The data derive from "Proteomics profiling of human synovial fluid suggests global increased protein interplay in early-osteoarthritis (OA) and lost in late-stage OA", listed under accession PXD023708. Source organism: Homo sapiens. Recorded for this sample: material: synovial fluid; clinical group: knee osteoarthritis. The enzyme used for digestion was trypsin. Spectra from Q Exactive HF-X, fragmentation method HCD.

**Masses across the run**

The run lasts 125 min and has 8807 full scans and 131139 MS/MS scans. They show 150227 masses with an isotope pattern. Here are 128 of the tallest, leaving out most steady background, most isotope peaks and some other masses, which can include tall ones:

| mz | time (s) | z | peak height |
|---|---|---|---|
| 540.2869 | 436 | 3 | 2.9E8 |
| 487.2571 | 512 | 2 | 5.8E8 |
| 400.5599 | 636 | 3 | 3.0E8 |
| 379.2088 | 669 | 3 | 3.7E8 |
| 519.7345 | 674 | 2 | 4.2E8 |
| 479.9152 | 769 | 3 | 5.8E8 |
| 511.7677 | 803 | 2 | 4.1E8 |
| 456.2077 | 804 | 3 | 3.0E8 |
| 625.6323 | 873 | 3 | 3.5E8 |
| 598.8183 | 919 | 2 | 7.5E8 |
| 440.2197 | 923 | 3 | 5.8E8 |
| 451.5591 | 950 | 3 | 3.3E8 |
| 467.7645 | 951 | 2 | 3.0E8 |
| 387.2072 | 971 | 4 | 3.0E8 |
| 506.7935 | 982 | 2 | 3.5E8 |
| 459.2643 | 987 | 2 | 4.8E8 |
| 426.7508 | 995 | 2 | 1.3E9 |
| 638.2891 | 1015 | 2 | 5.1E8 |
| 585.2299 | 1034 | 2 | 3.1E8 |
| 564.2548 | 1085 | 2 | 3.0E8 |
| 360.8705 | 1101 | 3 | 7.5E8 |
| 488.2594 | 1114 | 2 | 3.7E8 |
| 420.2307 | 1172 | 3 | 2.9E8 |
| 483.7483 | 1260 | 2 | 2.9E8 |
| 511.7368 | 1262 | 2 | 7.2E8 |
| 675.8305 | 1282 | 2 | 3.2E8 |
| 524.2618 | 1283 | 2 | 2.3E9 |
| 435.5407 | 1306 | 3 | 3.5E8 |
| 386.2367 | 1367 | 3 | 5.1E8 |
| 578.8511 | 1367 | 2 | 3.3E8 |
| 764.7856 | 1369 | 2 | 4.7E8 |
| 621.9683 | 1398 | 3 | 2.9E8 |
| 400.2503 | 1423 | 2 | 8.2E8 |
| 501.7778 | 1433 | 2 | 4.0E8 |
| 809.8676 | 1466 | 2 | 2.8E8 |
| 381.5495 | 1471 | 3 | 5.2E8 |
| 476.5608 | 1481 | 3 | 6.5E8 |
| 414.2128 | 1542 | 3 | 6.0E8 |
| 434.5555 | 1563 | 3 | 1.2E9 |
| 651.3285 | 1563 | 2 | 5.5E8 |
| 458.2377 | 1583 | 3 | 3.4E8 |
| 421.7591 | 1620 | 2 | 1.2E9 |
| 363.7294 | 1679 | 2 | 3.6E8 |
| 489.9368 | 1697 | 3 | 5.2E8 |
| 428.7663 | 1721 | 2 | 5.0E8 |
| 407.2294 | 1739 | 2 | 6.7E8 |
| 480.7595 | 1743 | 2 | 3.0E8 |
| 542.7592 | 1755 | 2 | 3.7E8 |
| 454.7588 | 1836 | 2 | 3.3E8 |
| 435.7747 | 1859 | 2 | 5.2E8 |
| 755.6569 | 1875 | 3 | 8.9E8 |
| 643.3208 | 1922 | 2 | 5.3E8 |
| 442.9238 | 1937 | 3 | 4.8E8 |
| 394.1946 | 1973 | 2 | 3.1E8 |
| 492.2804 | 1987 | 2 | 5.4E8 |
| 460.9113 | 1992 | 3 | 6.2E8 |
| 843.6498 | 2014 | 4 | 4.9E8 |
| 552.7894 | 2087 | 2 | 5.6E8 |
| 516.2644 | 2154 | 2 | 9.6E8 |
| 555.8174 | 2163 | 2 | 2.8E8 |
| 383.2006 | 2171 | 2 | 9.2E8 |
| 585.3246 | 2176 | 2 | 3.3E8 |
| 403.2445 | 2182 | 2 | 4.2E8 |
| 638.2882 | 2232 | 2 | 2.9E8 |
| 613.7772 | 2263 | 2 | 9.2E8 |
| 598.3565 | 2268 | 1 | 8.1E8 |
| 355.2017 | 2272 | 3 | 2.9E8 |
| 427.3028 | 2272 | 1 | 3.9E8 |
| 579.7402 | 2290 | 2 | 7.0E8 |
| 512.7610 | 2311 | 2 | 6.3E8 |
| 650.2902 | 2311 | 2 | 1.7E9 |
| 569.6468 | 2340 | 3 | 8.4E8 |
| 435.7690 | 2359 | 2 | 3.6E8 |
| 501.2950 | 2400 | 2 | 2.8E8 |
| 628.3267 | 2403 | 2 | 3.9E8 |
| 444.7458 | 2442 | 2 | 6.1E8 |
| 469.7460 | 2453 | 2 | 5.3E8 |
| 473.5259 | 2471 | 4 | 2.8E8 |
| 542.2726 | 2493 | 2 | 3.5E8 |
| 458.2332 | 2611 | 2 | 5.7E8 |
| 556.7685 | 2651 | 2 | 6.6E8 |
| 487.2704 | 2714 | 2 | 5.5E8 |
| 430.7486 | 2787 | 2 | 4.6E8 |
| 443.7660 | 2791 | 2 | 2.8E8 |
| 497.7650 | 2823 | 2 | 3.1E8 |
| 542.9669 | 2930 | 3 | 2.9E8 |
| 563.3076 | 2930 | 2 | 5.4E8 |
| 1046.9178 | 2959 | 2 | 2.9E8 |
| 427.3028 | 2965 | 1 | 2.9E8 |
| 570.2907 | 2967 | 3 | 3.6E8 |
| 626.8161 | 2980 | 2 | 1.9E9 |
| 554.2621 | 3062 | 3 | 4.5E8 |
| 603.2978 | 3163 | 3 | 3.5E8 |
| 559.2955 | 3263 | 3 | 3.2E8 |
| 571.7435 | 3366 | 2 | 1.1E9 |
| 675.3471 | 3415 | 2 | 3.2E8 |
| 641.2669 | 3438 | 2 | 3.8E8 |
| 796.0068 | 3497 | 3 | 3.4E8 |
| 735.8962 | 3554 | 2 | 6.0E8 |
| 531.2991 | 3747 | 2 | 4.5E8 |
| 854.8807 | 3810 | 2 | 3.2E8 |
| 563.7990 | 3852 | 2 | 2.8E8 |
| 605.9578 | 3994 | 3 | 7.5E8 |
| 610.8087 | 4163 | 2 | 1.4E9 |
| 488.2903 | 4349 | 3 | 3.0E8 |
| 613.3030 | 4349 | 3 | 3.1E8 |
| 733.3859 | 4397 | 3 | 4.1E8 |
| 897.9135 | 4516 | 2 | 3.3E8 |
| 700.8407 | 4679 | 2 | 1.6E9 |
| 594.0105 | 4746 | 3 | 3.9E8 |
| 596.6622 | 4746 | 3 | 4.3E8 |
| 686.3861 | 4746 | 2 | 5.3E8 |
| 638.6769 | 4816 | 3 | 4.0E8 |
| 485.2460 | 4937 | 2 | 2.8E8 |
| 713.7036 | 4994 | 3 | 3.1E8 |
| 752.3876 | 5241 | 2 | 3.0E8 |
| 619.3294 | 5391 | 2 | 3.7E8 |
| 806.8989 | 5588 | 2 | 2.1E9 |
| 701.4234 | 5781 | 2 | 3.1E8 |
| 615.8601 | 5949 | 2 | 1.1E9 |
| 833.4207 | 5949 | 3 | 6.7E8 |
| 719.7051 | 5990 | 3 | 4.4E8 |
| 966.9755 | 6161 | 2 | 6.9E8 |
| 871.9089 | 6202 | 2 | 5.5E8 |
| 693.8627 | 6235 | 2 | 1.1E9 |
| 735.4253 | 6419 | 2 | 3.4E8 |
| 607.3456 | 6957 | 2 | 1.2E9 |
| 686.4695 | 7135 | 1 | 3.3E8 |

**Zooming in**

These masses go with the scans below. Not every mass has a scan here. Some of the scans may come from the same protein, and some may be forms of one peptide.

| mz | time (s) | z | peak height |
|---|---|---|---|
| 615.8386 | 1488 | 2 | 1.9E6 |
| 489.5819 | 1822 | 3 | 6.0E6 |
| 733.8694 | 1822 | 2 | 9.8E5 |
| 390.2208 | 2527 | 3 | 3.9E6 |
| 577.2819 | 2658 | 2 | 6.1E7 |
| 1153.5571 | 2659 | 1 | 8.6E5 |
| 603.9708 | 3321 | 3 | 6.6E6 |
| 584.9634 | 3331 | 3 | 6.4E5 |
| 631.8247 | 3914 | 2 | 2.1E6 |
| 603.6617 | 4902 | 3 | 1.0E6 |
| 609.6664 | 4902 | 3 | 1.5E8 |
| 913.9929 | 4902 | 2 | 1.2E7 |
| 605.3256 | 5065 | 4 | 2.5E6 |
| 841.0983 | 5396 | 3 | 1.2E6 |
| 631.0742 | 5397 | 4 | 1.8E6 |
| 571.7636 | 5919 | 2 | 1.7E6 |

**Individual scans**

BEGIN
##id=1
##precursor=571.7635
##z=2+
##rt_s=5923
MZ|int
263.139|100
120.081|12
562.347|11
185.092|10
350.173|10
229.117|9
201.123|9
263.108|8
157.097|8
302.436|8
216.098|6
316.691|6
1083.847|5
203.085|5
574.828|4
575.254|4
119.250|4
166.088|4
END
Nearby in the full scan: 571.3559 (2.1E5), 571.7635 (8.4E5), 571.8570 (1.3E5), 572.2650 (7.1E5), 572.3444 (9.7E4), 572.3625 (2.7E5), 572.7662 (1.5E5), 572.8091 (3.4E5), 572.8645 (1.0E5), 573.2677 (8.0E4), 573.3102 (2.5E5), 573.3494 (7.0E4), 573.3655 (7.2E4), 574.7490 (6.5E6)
Leading candidate: VETNMAFSPF
Confidence in the match: 0.99
Protein: Plasma protease C1 inhibitor (SERPING1, P05155)
Ion assignments: 120.08 (imm(F)); 157.10 (int SP-CO); 166.09 (y1); 185.09 (int SP); 201.12 (a2); 203.09 (int MA); 216.10 (int TN); 229.12 (b2); 263.14 (y2); 350.17 (y3); 575.25 (b5)

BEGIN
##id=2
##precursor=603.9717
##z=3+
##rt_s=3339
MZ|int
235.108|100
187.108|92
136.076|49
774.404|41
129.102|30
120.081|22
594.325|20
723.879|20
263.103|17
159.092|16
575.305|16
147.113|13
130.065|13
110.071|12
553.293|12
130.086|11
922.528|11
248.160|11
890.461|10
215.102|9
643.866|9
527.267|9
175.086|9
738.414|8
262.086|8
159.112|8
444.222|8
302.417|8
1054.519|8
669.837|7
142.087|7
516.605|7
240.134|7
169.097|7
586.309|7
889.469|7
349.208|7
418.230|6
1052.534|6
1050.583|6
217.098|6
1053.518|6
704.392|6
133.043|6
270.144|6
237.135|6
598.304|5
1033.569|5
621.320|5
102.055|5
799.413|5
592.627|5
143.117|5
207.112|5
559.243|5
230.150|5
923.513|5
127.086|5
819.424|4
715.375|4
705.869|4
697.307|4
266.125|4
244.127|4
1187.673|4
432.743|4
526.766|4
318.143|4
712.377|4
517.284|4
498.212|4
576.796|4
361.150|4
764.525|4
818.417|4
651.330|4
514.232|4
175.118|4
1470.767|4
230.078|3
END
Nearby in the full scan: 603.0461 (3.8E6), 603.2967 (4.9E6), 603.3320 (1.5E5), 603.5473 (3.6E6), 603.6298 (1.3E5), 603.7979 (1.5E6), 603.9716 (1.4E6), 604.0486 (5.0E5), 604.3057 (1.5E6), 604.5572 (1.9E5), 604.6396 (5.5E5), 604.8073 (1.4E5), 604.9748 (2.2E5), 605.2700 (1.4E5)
Leading candidate: DFTC(cam)VHQALK(cam)GFTTK
Confidence in the match: 0.75
Protein: Plasma protease C1 inhibitor (SERPING1, P05155), if the peptide is right
Ion assignments: 110.07 (imm(H)); 120.08 (imm(F)); 129.10 (y1-H2O); 130.09 (y1-NH3); 133.04 (imm(C(cam))); 147.11 (y1); 230.15 (y2-H2O); 235.11 (a2); 237.14 (int VH); 248.16 (y2); 262.09 (int TC(cam)); 263.10 (b2); 266.13 (int HQ); 349.21 (y3); 498.21 (int TC(cam)VH); 516.61 (y13+++); 517.28 (y9-NH3++); 553.29 (y5); 594.33 (y10++); 598.30 (parent-NH3+++); 643.87 (y11++); 715.38 (y12-NH3++); 723.88 (y12++); 738.41 (y6); 774.40 (y13++); 922.53 (y8); 1033.57 (y9-NH3); 1050.58 (y9); 1187.67 (y10)

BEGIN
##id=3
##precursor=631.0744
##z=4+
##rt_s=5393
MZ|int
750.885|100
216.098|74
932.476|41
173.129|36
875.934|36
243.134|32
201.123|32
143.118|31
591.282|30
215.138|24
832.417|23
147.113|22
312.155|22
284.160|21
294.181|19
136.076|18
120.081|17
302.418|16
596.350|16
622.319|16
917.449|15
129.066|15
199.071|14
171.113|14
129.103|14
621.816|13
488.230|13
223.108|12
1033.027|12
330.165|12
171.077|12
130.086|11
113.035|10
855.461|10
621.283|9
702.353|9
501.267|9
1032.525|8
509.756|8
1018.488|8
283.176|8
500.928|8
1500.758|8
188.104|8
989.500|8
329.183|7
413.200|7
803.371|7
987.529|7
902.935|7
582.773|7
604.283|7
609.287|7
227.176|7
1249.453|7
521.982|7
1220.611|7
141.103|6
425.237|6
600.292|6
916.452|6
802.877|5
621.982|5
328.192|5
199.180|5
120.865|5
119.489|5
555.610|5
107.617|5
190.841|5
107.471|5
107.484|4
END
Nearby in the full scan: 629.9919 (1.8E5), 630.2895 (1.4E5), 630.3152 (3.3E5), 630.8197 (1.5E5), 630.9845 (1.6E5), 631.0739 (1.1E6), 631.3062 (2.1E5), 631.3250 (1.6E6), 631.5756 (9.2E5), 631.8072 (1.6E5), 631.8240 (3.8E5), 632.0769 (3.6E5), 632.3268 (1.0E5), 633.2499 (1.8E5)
Leading candidate: TNLESILSYPK(cam)DFTC(cam)VHQALK
Confidence in the match: 0.65
Close rivals: TNLESILSYPKD(cam)FTC(cam)VHQALK 0.05
Protein: Plasma protease C1 inhibitor (SERPING1, P05155), if the peptide is right
Ion assignments under the best match: 120.08 (imm(F)); 129.10 (y1-H2O); 130.09 (y1-NH3); 136.08 (imm(Y)); 147.11 (y1); 173.13 (int SI-CO); 188.10 (a2); 199.07 (b2-NH3); 199.18 (int IL-CO); 201.12 (int SI); 215.14 (int LE-CO); 216.10 (b2); 227.18 (int IL); 243.13 (int LE); 283.18 (int PK(cam)); 312.16 (b3-NH3); 329.18 (b3); 330.17 (int LES); 500.93 (y12+++); 501.27 (y12+++ isotope); 596.35 (y5); 621.98 (y15+++); 702.35 (y11++); 750.89 (y12++); 832.42 (y13++); 855.46 (y7); 875.93 (y14++); 932.48 (y15++); 1032.53 (y17++); 1033.03 (y17++ isotope); 1500.76 (y12)

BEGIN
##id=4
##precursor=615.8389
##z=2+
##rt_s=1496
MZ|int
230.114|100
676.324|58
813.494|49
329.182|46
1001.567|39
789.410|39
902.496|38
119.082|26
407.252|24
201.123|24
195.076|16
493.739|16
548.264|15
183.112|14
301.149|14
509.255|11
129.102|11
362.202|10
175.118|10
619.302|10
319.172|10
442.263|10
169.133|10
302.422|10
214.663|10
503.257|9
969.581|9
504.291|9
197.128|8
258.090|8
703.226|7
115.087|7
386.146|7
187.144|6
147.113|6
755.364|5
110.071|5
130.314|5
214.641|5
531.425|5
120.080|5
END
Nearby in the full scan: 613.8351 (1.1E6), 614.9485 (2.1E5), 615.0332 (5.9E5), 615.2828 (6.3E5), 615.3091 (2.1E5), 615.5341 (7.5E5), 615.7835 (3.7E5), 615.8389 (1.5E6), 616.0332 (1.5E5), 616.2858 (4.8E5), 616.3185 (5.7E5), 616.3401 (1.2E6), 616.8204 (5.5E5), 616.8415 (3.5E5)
Leading candidate: TQVLLGAGENTK
Confidence in the match: 0.99
Protein: Plasma protease C1 inhibitor (SERPING1, P05155)
Ion assignments: 129.10 (y1-H2O); 147.11 (y1); 230.11 (b2); 301.15 (y6-H2O++); 329.18 (b3); 362.20 (y3); 442.26 (b4); 548.26 (y5); 619.30 (y6); 676.32 (y7); 789.41 (y8); 902.50 (y9); 1001.57 (y10)

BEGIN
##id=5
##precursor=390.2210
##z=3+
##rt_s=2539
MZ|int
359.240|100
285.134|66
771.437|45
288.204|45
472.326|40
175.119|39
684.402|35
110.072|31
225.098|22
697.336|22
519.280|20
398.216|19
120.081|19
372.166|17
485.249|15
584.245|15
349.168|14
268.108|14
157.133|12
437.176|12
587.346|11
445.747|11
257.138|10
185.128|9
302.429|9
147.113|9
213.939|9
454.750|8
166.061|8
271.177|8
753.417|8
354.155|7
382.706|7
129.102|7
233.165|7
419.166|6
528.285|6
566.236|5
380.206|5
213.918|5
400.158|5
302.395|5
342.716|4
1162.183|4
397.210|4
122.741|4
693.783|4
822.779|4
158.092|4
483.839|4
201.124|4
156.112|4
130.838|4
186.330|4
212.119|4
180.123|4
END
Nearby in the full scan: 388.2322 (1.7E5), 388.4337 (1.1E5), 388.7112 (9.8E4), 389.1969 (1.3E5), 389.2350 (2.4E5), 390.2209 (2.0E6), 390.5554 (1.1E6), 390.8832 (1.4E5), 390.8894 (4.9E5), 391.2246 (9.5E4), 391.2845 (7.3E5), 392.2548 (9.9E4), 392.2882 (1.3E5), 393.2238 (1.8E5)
Leading candidate: IFHSPDLAIR
Confidence in the match: 0.99
Protein: Plasma protease C1 inhibitor (SERPING1, P05155)
Ion assignments: 110.07 (imm(H)); 120.08 (imm(F)); 157.13 (int LA-CO); 158.09 (y1-NH3); 175.12 (y1); 180.12 (y3++); 185.13 (int LA); 225.10 (int HS); 233.17 (a2); 257.14 (int FH-CO); 271.18 (y2-NH3); 285.13 (int FH); 288.20 (y2); 349.17 (b6++); 354.16 (int FHS-H2O); 359.24 (y3); 372.17 (int FHS); 380.21 (b3-H2O); 397.21 (int PDLA); 398.22 (b3); 437.18 (int HSPD); 445.75 (y8-H2O++); 454.75 (y8++); 472.33 (y4); 485.25 (b4); 519.28 (y9-H2O++); 528.29 (y9++); 587.35 (y5); 684.40 (y6); 697.34 (b6); 753.42 (y7-H2O); 771.44 (y7)

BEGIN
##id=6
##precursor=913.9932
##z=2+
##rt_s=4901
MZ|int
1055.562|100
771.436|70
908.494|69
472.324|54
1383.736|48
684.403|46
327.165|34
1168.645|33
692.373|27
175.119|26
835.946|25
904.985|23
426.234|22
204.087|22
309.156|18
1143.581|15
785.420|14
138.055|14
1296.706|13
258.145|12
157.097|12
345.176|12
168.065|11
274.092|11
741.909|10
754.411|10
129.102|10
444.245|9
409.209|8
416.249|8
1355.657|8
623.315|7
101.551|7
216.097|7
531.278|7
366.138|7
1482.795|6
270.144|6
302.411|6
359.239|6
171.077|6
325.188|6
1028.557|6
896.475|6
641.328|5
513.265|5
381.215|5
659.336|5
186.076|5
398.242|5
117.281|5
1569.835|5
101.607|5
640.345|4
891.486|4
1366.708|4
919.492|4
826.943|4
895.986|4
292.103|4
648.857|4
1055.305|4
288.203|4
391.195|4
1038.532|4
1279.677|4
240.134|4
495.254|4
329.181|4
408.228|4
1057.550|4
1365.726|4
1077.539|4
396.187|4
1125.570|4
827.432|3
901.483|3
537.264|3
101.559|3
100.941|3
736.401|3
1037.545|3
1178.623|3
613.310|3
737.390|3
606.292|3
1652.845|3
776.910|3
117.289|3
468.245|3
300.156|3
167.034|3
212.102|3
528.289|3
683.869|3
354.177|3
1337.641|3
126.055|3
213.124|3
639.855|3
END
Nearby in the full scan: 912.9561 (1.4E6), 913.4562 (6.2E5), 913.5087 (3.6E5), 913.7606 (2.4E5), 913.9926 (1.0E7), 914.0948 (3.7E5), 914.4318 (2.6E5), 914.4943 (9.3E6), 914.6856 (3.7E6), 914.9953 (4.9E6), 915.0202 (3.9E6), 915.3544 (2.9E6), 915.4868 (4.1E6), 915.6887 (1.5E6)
Against scan 5, the neutral mass is about 658.33 Da heavier. The peaks in common include scan 5's y1, y2, y3, y4, y6, y7 and y9++. Moved by the same mass: scan 5's b4 to 1143.58 (b11 here), b6 to 1355.66 (b13 here).
Leading candidate: GVTSVSQIFHSPDLAIR
Confidence in the match: 0.99
Protein: Plasma protease C1 inhibitor (SERPING1, P05155)
Ion assignments: 129.10 (a2); 157.10 (b2); 175.12 (y1); 216.10 (int SQ); 240.13 (b3-H2O); 258.15 (b3); 288.20 (y2); 300.16 (int DLA); 327.17 (b4-H2O); 329.18 (int SQI); 345.18 (b4); 359.24 (y3); 416.25 (a5); 426.23 (b5-H2O); 444.25 (b5); 472.32 (y4); 513.27 (b6-H2O); 528.29 (y9++); 531.28 (b6); 639.86 (y11-H2O++); 640.35 (y11-NH3++); 641.33 (b7-H2O); 648.86 (y11++); 659.34 (b7); 684.40 (y6); 692.37 (y12++); 741.91 (y13++); 754.41 (b8-H2O); 771.44 (y7); 776.91 (y14-NH3++); 785.42 (y14++); 826.94 (b16++); 827.43 (y15-NH3++); 835.95 (y15++); 901.48 (b9-H2O); 904.99 (parent-H2O++); 908.49 (y8); 919.49 (b9); 1037.55 (y9-H2O); 1038.53 (b10-H2O); 1055.56 (y9); 1125.57 (b11-H2O); 1143.58 (b11); 1168.65 (y10); 1279.68 (y11-NH3); 1296.71 (y11); 1337.64 (b13-H2O); 1355.66 (b13); 1365.73 (y12-H2O); 1366.71 (y12-NH3); 1383.74 (y12); 1482.80 (y13); 1569.84 (y14)

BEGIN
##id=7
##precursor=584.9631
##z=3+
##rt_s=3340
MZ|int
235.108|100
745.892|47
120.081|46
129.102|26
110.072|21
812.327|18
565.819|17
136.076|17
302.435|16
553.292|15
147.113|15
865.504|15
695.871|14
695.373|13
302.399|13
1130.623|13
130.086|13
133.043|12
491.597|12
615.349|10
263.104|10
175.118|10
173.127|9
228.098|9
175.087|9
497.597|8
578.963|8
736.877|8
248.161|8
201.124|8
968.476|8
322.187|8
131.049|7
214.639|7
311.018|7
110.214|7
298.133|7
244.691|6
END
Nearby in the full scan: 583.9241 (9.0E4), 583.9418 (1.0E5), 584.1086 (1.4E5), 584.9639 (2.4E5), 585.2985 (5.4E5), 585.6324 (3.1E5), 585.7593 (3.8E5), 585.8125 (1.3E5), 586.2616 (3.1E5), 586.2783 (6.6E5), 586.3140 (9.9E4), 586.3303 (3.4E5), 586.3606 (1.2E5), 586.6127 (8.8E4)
Leading candidate: DFTC(cam)VHQALKGFTTK
Confidence in the match: 0.99
Protein: Plasma protease C1 inhibitor (SERPING1, P05155)
Ion assignments: 110.07 (imm(H)); 120.08 (imm(F)); 129.10 (y1-H2O); 130.09 (y1-NH3); 133.04 (imm(C(cam))); 147.11 (y1); 235.11 (a2); 248.16 (y2); 263.10 (b2); 497.60 (y13+++); 553.29 (y5); 565.82 (y10++); 578.96 (parent-H2O+++); 615.35 (y11++); 695.37 (y12++); 695.87 (y12++ isotope); 736.88 (y13-H2O++); 745.89 (y13++); 865.50 (y8); 1130.62 (y10)

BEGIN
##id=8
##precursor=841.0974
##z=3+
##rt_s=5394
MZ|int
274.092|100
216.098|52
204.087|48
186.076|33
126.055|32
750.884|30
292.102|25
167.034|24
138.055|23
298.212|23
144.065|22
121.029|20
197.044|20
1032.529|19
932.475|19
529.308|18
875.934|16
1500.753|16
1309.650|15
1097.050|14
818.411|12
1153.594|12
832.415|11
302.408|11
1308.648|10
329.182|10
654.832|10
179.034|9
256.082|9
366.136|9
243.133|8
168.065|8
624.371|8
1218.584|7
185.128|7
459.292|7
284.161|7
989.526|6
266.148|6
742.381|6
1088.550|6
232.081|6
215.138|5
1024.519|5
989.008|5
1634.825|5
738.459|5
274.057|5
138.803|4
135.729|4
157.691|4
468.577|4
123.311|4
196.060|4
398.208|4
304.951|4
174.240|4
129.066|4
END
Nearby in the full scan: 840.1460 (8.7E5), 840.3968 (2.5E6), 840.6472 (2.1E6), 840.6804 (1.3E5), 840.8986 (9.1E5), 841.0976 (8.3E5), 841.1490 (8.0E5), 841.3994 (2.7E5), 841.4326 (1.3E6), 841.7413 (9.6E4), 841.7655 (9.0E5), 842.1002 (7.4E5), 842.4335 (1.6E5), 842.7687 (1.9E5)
Leading candidate: TNLESILSYPK(cam)DFTC(cam)VHQALK
Confidence in the match: 0.70
Protein: Plasma protease C1 inhibitor (SERPING1, P05155), if the peptide is right
Ion assignments: 216.10 (b2); 329.18 (b3); 459.29 (y4); 750.88 (y12++); 832.42 (y13++); 875.93 (y14++); 932.48 (y15++); 989.01 (y16++); 1032.53 (y17++); 1088.55 (y18-NH3++); 1097.05 (y18++); 1153.59 (y19++); 1218.58 (y10); 1500.75 (y12)

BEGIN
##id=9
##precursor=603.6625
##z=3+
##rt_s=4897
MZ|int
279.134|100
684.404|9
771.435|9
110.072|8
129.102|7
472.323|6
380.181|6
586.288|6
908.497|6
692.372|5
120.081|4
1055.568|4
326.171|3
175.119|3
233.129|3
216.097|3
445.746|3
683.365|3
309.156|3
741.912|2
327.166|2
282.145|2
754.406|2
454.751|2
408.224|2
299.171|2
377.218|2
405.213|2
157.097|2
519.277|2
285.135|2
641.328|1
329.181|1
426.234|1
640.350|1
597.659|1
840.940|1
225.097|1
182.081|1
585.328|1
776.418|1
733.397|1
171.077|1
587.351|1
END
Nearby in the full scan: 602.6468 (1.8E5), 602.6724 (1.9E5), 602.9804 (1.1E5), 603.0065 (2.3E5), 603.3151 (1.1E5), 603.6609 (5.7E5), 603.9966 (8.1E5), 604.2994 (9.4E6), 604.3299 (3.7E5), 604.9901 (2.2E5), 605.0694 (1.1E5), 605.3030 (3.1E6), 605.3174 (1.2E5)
Relative to scan 6, this peptide measures about 18.01 Da lighter. Shared peaks include that scan's y1, y4, y6, y7, y8, y9, y12++ and y13++. Moved by the same mass, divided by the ion's charge: scan 6's b4 to 327.17, b5 to 426.23, b7 to 641.33, y14++ to 776.42.
Leading candidate: GVTS(-h2o)VSQIFHSPDLAIR
Confidence in the match: 0.85
Protein: Plasma protease C1 inhibitor (SERPING1, P05155)
Ion assignments: 110.07 (imm(H)); 120.08 (imm(F)); 129.10 (a2); 157.10 (b2); 171.08 (int TS(-h2o)); 175.12 (y1); 216.10 (int SQ); 225.10 (int HS); 285.14 (int FH); 299.17 (a4); 309.16 (b4-H2O); 326.17 (int PDL); 327.17 (b4); 329.18 (int SQI); 377.22 (y7-H2O++); 408.22 (b5-H2O); 426.23 (b5); 445.75 (y8-H2O++); 454.75 (y8++); 472.32 (y4); 519.28 (y9-H2O++); 587.35 (y5); 597.66 (parent-H2O+++); 641.33 (b7); 683.37 (y12-H2O++); 684.40 (y6); 692.37 (y12++); 733.40 (y13-NH3++); 741.91 (y13++); 754.41 (b8); 771.44 (y7); 776.42 (y14++); 908.50 (y8); 1055.57 (y9)

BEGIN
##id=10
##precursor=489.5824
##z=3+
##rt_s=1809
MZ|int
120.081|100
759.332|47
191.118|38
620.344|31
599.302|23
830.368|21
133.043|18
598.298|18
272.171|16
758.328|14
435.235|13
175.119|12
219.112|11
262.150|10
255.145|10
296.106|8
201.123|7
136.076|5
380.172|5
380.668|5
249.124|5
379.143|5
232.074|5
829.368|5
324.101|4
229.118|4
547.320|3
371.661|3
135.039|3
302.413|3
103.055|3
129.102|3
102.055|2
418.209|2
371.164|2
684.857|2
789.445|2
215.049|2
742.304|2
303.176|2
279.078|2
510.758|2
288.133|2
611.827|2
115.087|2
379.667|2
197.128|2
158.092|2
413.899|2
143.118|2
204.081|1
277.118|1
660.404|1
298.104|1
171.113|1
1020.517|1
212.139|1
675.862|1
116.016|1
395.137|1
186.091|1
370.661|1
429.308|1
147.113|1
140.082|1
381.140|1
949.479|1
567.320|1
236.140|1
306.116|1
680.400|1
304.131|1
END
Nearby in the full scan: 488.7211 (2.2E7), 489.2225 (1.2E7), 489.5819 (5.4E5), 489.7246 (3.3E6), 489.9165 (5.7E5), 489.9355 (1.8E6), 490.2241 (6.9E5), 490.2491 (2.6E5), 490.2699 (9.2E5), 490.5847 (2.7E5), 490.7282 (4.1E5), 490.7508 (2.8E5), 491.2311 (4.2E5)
Leading candidate: FEGIAC(cam)EISK(cam)QK
Confidence in the match: 0.70
Protein: Complement component C9 (C9, P02748), if the peptide is right
Ion assignments: 102.06 (imm(E)); 120.08 (imm(F)); 129.10 (y1-H2O); 133.04 (imm(C(cam))); 147.11 (y1); 249.12 (a2); 277.12 (b2); 510.76 (y8++); 547.32 (y4); 660.40 (y5); 789.45 (y6); 949.48 (y7); 1020.52 (y8)

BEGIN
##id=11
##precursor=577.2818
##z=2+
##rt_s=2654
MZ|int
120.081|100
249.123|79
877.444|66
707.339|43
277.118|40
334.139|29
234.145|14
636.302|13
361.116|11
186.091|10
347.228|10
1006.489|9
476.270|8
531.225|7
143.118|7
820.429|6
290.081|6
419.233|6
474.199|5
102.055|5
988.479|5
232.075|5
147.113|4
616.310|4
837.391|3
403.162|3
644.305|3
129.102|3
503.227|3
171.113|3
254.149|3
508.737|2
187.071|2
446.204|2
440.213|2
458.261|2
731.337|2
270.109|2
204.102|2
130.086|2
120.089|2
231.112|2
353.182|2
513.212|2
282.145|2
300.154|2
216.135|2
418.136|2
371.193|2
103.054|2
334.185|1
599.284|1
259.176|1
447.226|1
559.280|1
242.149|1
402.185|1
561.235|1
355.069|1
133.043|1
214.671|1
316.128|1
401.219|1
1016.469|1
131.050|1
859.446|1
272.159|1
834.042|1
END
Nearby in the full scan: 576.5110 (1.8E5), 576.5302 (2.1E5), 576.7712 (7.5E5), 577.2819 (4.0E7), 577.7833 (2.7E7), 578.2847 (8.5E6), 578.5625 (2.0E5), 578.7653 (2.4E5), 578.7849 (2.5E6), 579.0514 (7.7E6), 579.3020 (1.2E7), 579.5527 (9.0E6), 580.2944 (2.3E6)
Leading candidate: FEGIAC(cam)EISK
Confidence in the match: 0.99
Protein: Complement component C9 (C9, P02748)
Ion assignments: 102.06 (imm(E)); 120.08 (imm(F)); 129.10 (y1-H2O); 130.09 (y1-NH3); 133.04 (imm(C(cam))); 143.12 (int GI-CO); 147.11 (y1); 171.11 (int GI); 187.07 (int EG); 216.14 (y2-H2O); 232.08 (int AC(cam)); 234.15 (y2); 242.15 (int GIA); 249.12 (a2); 277.12 (b2); 282.15 (int EGI-H2O); 290.08 (int C(cam)E); 300.15 (int EGI); 316.13 (b3-H2O); 334.14 (b3); 347.23 (y3); 361.12 (int AC(cam)E); 371.19 (int EGIA); 403.16 (int C(cam)EI); 447.23 (b4); 458.26 (y4-H2O); 474.20 (int IAC(cam)E); 476.27 (y4); 636.30 (y5); 707.34 (y6); 820.43 (y7); 877.44 (y8); 988.48 (y9-H2O); 1006.49 (y9)

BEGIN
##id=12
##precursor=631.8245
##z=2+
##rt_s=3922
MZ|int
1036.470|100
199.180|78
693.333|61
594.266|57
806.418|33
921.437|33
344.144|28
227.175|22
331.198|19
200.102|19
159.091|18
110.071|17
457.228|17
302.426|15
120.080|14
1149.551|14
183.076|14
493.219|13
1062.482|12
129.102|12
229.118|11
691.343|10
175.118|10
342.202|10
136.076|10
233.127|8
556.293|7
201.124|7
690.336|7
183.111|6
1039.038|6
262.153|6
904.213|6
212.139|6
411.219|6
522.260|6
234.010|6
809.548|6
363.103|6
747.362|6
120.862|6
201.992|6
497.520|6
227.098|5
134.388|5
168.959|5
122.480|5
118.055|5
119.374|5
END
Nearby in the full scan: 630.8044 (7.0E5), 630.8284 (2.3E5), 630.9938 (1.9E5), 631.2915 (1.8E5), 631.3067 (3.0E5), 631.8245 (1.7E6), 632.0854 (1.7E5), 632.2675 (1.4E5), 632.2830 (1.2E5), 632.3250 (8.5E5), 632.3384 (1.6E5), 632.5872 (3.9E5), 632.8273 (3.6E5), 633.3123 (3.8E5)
Leading candidate: LLDDLVTC(cam)ASR
Confidence in the match: 0.99
Protein: Complement component C1q receptor (CD93, Q9NPY3)
Ion assignments: 175.12 (y1); 183.11 (int VT-H2O); 199.18 (a2); 201.12 (int VT); 227.18 (b2); 229.12 (int LD); 262.15 (y2); 342.20 (b3); 344.14 (int LDD); 457.23 (b4); 493.22 (y4); 594.27 (y5); 693.33 (y6); 806.42 (y7); 921.44 (y8); 1036.47 (y9); 1149.55 (y10)

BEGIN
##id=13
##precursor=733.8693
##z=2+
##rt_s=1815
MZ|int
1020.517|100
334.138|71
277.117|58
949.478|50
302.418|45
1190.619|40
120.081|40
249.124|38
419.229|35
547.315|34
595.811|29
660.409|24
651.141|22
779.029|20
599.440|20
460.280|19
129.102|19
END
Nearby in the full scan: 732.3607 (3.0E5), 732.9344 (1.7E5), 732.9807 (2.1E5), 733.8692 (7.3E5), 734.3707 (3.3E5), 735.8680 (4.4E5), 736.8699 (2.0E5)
Against scan 11, this peptide measures about 313.17 Da heavier. Shared peaks include that scan's b2 and b3. Shifted by that mass: that scan's y1 to 460.28 (y3 here), y2 to 547.32 (y4 here), y3 to 660.41 (y5 here), y5 to 949.48 (y7 here), y6 to 1020.52 (y8 here).
Leading candidate: FEGIAC(cam)EISK(cam)QK
Confidence in the match: 0.70
Protein: Complement component C9 (C9, P02748), if the peptide is right
Ion assignments: 120.08 (imm(F)); 129.10 (y1-H2O); 249.12 (a2); 277.12 (b2); 334.14 (b3); 460.28 (y3); 547.32 (y4); 595.81 (y10++); 660.41 (y5); 949.48 (y7); 1020.52 (y8); 1190.62 (y10)

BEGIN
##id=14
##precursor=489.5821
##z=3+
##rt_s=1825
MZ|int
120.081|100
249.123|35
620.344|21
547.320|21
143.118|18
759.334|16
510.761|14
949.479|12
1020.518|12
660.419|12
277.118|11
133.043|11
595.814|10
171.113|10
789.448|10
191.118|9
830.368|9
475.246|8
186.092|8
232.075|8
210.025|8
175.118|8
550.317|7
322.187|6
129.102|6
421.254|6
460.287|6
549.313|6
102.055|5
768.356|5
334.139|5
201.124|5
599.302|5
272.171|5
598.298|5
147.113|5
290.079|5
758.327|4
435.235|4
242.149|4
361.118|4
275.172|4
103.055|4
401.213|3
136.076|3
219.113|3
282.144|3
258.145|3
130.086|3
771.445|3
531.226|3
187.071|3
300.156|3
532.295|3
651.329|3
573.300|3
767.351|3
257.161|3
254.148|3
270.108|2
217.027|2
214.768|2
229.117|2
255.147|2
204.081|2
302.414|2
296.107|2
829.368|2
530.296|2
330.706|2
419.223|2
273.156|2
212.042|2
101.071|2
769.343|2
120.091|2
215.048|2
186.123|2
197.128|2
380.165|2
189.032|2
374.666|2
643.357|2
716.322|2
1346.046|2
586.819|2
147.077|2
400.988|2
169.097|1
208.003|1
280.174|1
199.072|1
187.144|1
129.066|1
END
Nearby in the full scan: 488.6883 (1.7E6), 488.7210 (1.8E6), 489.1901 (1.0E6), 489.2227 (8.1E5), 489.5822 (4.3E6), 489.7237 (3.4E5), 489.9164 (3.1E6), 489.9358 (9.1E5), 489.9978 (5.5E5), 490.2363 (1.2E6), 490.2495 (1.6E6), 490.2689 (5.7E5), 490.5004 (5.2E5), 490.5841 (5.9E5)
Relative to scan 11, this peptide measures about 313.18 Da heavier. Recurring here: scan 11's b2, b3 and y1. Moved by the same mass: that scan's y2 to 547.32 (y4 here), y4 to 789.45 (y6 here), y5 to 949.48 (y7 here), y6 to 1020.52 (y8 here).
Leading candidate: FEGIAC(cam)EISK(cam)QK
Confidence in the match: 0.90
Protein: Complement component C9 (C9, P02748)
Ion assignments: 101.07 (imm(Q)); 102.06 (imm(E)); 120.08 (imm(F)); 129.10 (y1-H2O); 130.09 (y1-NH3); 133.04 (imm(C(cam))); 143.12 (int GI-CO); 147.11 (y1); 171.11 (int GI); 187.07 (int EG); 201.12 (int IS); 204.08 (int AC(cam)-CO); 232.08 (int AC(cam)); 242.15 (int GIA); 249.12 (a2); 255.15 (int SK(cam)-H2O); 257.16 (y2-H2O); 258.15 (y2-NH3); 273.16 (int SK(cam)); 275.17 (y2); 277.12 (b2); 282.14 (int EGI-H2O); 290.08 (int C(cam)E); 300.16 (int EGI); 330.71 (y5++); 334.14 (b3); 361.12 (int AC(cam)E); 401.21 (int SK(cam)Q); 460.29 (y3); 475.25 (y7++); 510.76 (y8++); 530.30 (y4-NH3); 547.32 (y4); 595.81 (y10++); 651.33 (y11-H2O++); 789.45 (y6); 949.48 (y7); 1020.52 (y8)

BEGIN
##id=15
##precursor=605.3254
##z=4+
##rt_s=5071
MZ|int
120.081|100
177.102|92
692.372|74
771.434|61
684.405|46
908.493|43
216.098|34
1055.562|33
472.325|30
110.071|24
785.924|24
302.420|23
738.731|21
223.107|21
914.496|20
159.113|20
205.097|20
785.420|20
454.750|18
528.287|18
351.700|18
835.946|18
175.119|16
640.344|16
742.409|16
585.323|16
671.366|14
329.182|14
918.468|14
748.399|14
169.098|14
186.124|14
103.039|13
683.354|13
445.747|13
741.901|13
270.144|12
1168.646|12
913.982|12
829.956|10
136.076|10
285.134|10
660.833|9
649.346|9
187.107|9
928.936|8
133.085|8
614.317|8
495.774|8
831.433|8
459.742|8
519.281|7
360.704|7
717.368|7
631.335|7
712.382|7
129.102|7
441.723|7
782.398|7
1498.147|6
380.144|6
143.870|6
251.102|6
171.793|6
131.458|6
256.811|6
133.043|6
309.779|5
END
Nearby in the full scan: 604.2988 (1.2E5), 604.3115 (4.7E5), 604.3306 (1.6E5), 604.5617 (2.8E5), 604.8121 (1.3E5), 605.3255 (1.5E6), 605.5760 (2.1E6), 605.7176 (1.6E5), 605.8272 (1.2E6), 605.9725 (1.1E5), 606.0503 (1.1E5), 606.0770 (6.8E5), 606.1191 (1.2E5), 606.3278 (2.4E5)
Compared with scan 6, this peptide measures about 591.30 Da heavier. Recurring here: that scan's y8, y9, y9++, y10, y12++, y13++, y14++ and y15++. Shifted by that mass: scan 6's b2 to 748.40 (b7 here).
Leading candidate: GFTTK(cam)GVTSVSQIFHSPDLAIR
Confidence in the match: 0.70
Protein: Plasma protease C1 inhibitor (SERPING1, P05155), if the peptide is right
Ion assignments: 110.07 (imm(H)); 120.08 (imm(F)); 159.11 (int SV-CO); 169.10 (int SV-H2O); 175.12 (y1); 177.10 (a2); 187.11 (int SV); 205.10 (b2); 216.10 (int SQ); 285.13 (int FH); 329.18 (int SQI); 445.75 (y8-H2O++); 454.75 (y8++); 459.74 (b9-H2O++); 472.33 (y4); 519.28 (y9-H2O++); 528.29 (y9++); 640.34 (y11-NH3++); 671.37 (y18+++); 684.41 (y6); 692.37 (y12++); 738.73 (y20+++); 741.90 (y13++); 742.41 (y13++ isotope); 748.40 (b7); 771.43 (y7); 785.42 (y14++); 785.92 (y14++ isotope); 831.43 (b8-H2O); 835.95 (y15++); 908.49 (y8); 913.98 (y17++); 918.47 (b9-H2O); 1055.56 (y9); 1168.65 (y10)

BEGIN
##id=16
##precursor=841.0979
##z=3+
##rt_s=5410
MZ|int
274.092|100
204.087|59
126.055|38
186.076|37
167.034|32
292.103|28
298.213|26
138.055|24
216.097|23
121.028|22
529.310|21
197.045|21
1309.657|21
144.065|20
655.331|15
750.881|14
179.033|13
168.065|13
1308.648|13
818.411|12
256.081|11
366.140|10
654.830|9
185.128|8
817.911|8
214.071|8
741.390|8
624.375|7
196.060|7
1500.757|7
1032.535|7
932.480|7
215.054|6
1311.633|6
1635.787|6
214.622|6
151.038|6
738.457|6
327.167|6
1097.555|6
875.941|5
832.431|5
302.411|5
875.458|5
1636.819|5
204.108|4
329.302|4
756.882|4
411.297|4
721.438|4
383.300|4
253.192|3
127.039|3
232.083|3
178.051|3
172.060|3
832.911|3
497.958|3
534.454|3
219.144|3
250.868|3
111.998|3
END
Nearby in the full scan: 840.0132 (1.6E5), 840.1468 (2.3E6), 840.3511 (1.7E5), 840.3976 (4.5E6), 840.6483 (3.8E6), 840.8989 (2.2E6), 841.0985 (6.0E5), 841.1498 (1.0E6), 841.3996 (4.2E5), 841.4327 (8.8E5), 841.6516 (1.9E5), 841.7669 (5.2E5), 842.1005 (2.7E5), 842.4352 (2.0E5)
Leading candidate: TNLESILSYPK(cam)DFTC(cam)VHQALK
Confidence in the match: 0.20
Close rivals: TNLESILSYPKDFTC(cam)VH(cam)QALK 0.15
Protein: Plasma protease C1 inhibitor (SERPING1, P05155), if the peptide is right
Ion assignments under the best match: 216.10 (b2); 750.88 (y12++); 832.43 (y13++); 875.94 (y14++); 932.48 (y15++); 1032.54 (y17++); 1500.76 (y12)

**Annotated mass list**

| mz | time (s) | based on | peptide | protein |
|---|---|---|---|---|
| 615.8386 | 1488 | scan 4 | TQVLLGAGENTK | SERPING1 |
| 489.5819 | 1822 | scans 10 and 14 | FEGIAC(cam)EISK(cam)QK | C9 |
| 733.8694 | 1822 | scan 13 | FEGIAC(cam)EISK(cam)QK (uncertain) | C9, if the peptide is right |
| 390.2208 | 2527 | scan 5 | IFHSPDLAIR | SERPING1 |
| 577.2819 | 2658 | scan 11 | FEGIAC(cam)EISK | C9 |
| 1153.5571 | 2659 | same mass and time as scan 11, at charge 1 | FEGIAC(cam)EISK | C9 |
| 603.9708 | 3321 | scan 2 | DFTC(cam)VHQALK(cam)GFTTK (uncertain) | SERPING1, if the peptide is right |
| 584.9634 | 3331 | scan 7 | DFTC(cam)VHQALKGFTTK | SERPING1 |
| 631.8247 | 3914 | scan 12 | LLDDLVTC(cam)ASR | CD93 |
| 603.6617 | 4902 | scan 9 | GVTS(-h2o)VSQIFHSPDLAIR | SERPING1 |
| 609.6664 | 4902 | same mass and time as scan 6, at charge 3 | GVTSVSQIFHSPDLAIR | SERPING1 |
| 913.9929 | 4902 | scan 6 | GVTSVSQIFHSPDLAIR | SERPING1 |
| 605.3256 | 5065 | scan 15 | GFTTK(cam)GVTSVSQIFHSPDLAIR (uncertain) | SERPING1, if the peptide is right |
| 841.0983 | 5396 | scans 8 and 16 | TNLESILSYPK(cam)DFTC(cam)VHQALK (uncertain) | SERPING1, if the peptide is right |
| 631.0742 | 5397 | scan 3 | TNLESILSYPK(cam)DFTC(cam)VHQALK (uncertain) | SERPING1, if the peptide is right |
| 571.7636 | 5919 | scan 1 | VETNMAFSPF | SERPING1 |

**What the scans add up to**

- Scans 1, 4, 5, 6, 7 and 9: 5 peptides of Plasma protease C1 inhibitor (SERPING1, P05155). These scans cover residues 163-172, 179-190 and 202-233 of its 500 residues. Scans 2, 3, 8, 15 and 16 may belong here too.
- Scans 11 and 14: 2 peptides of Complement component C9 (C9, P02748). These scans cover residues 534-545 of its 559 residues. Scans 10 and 13 may belong here too.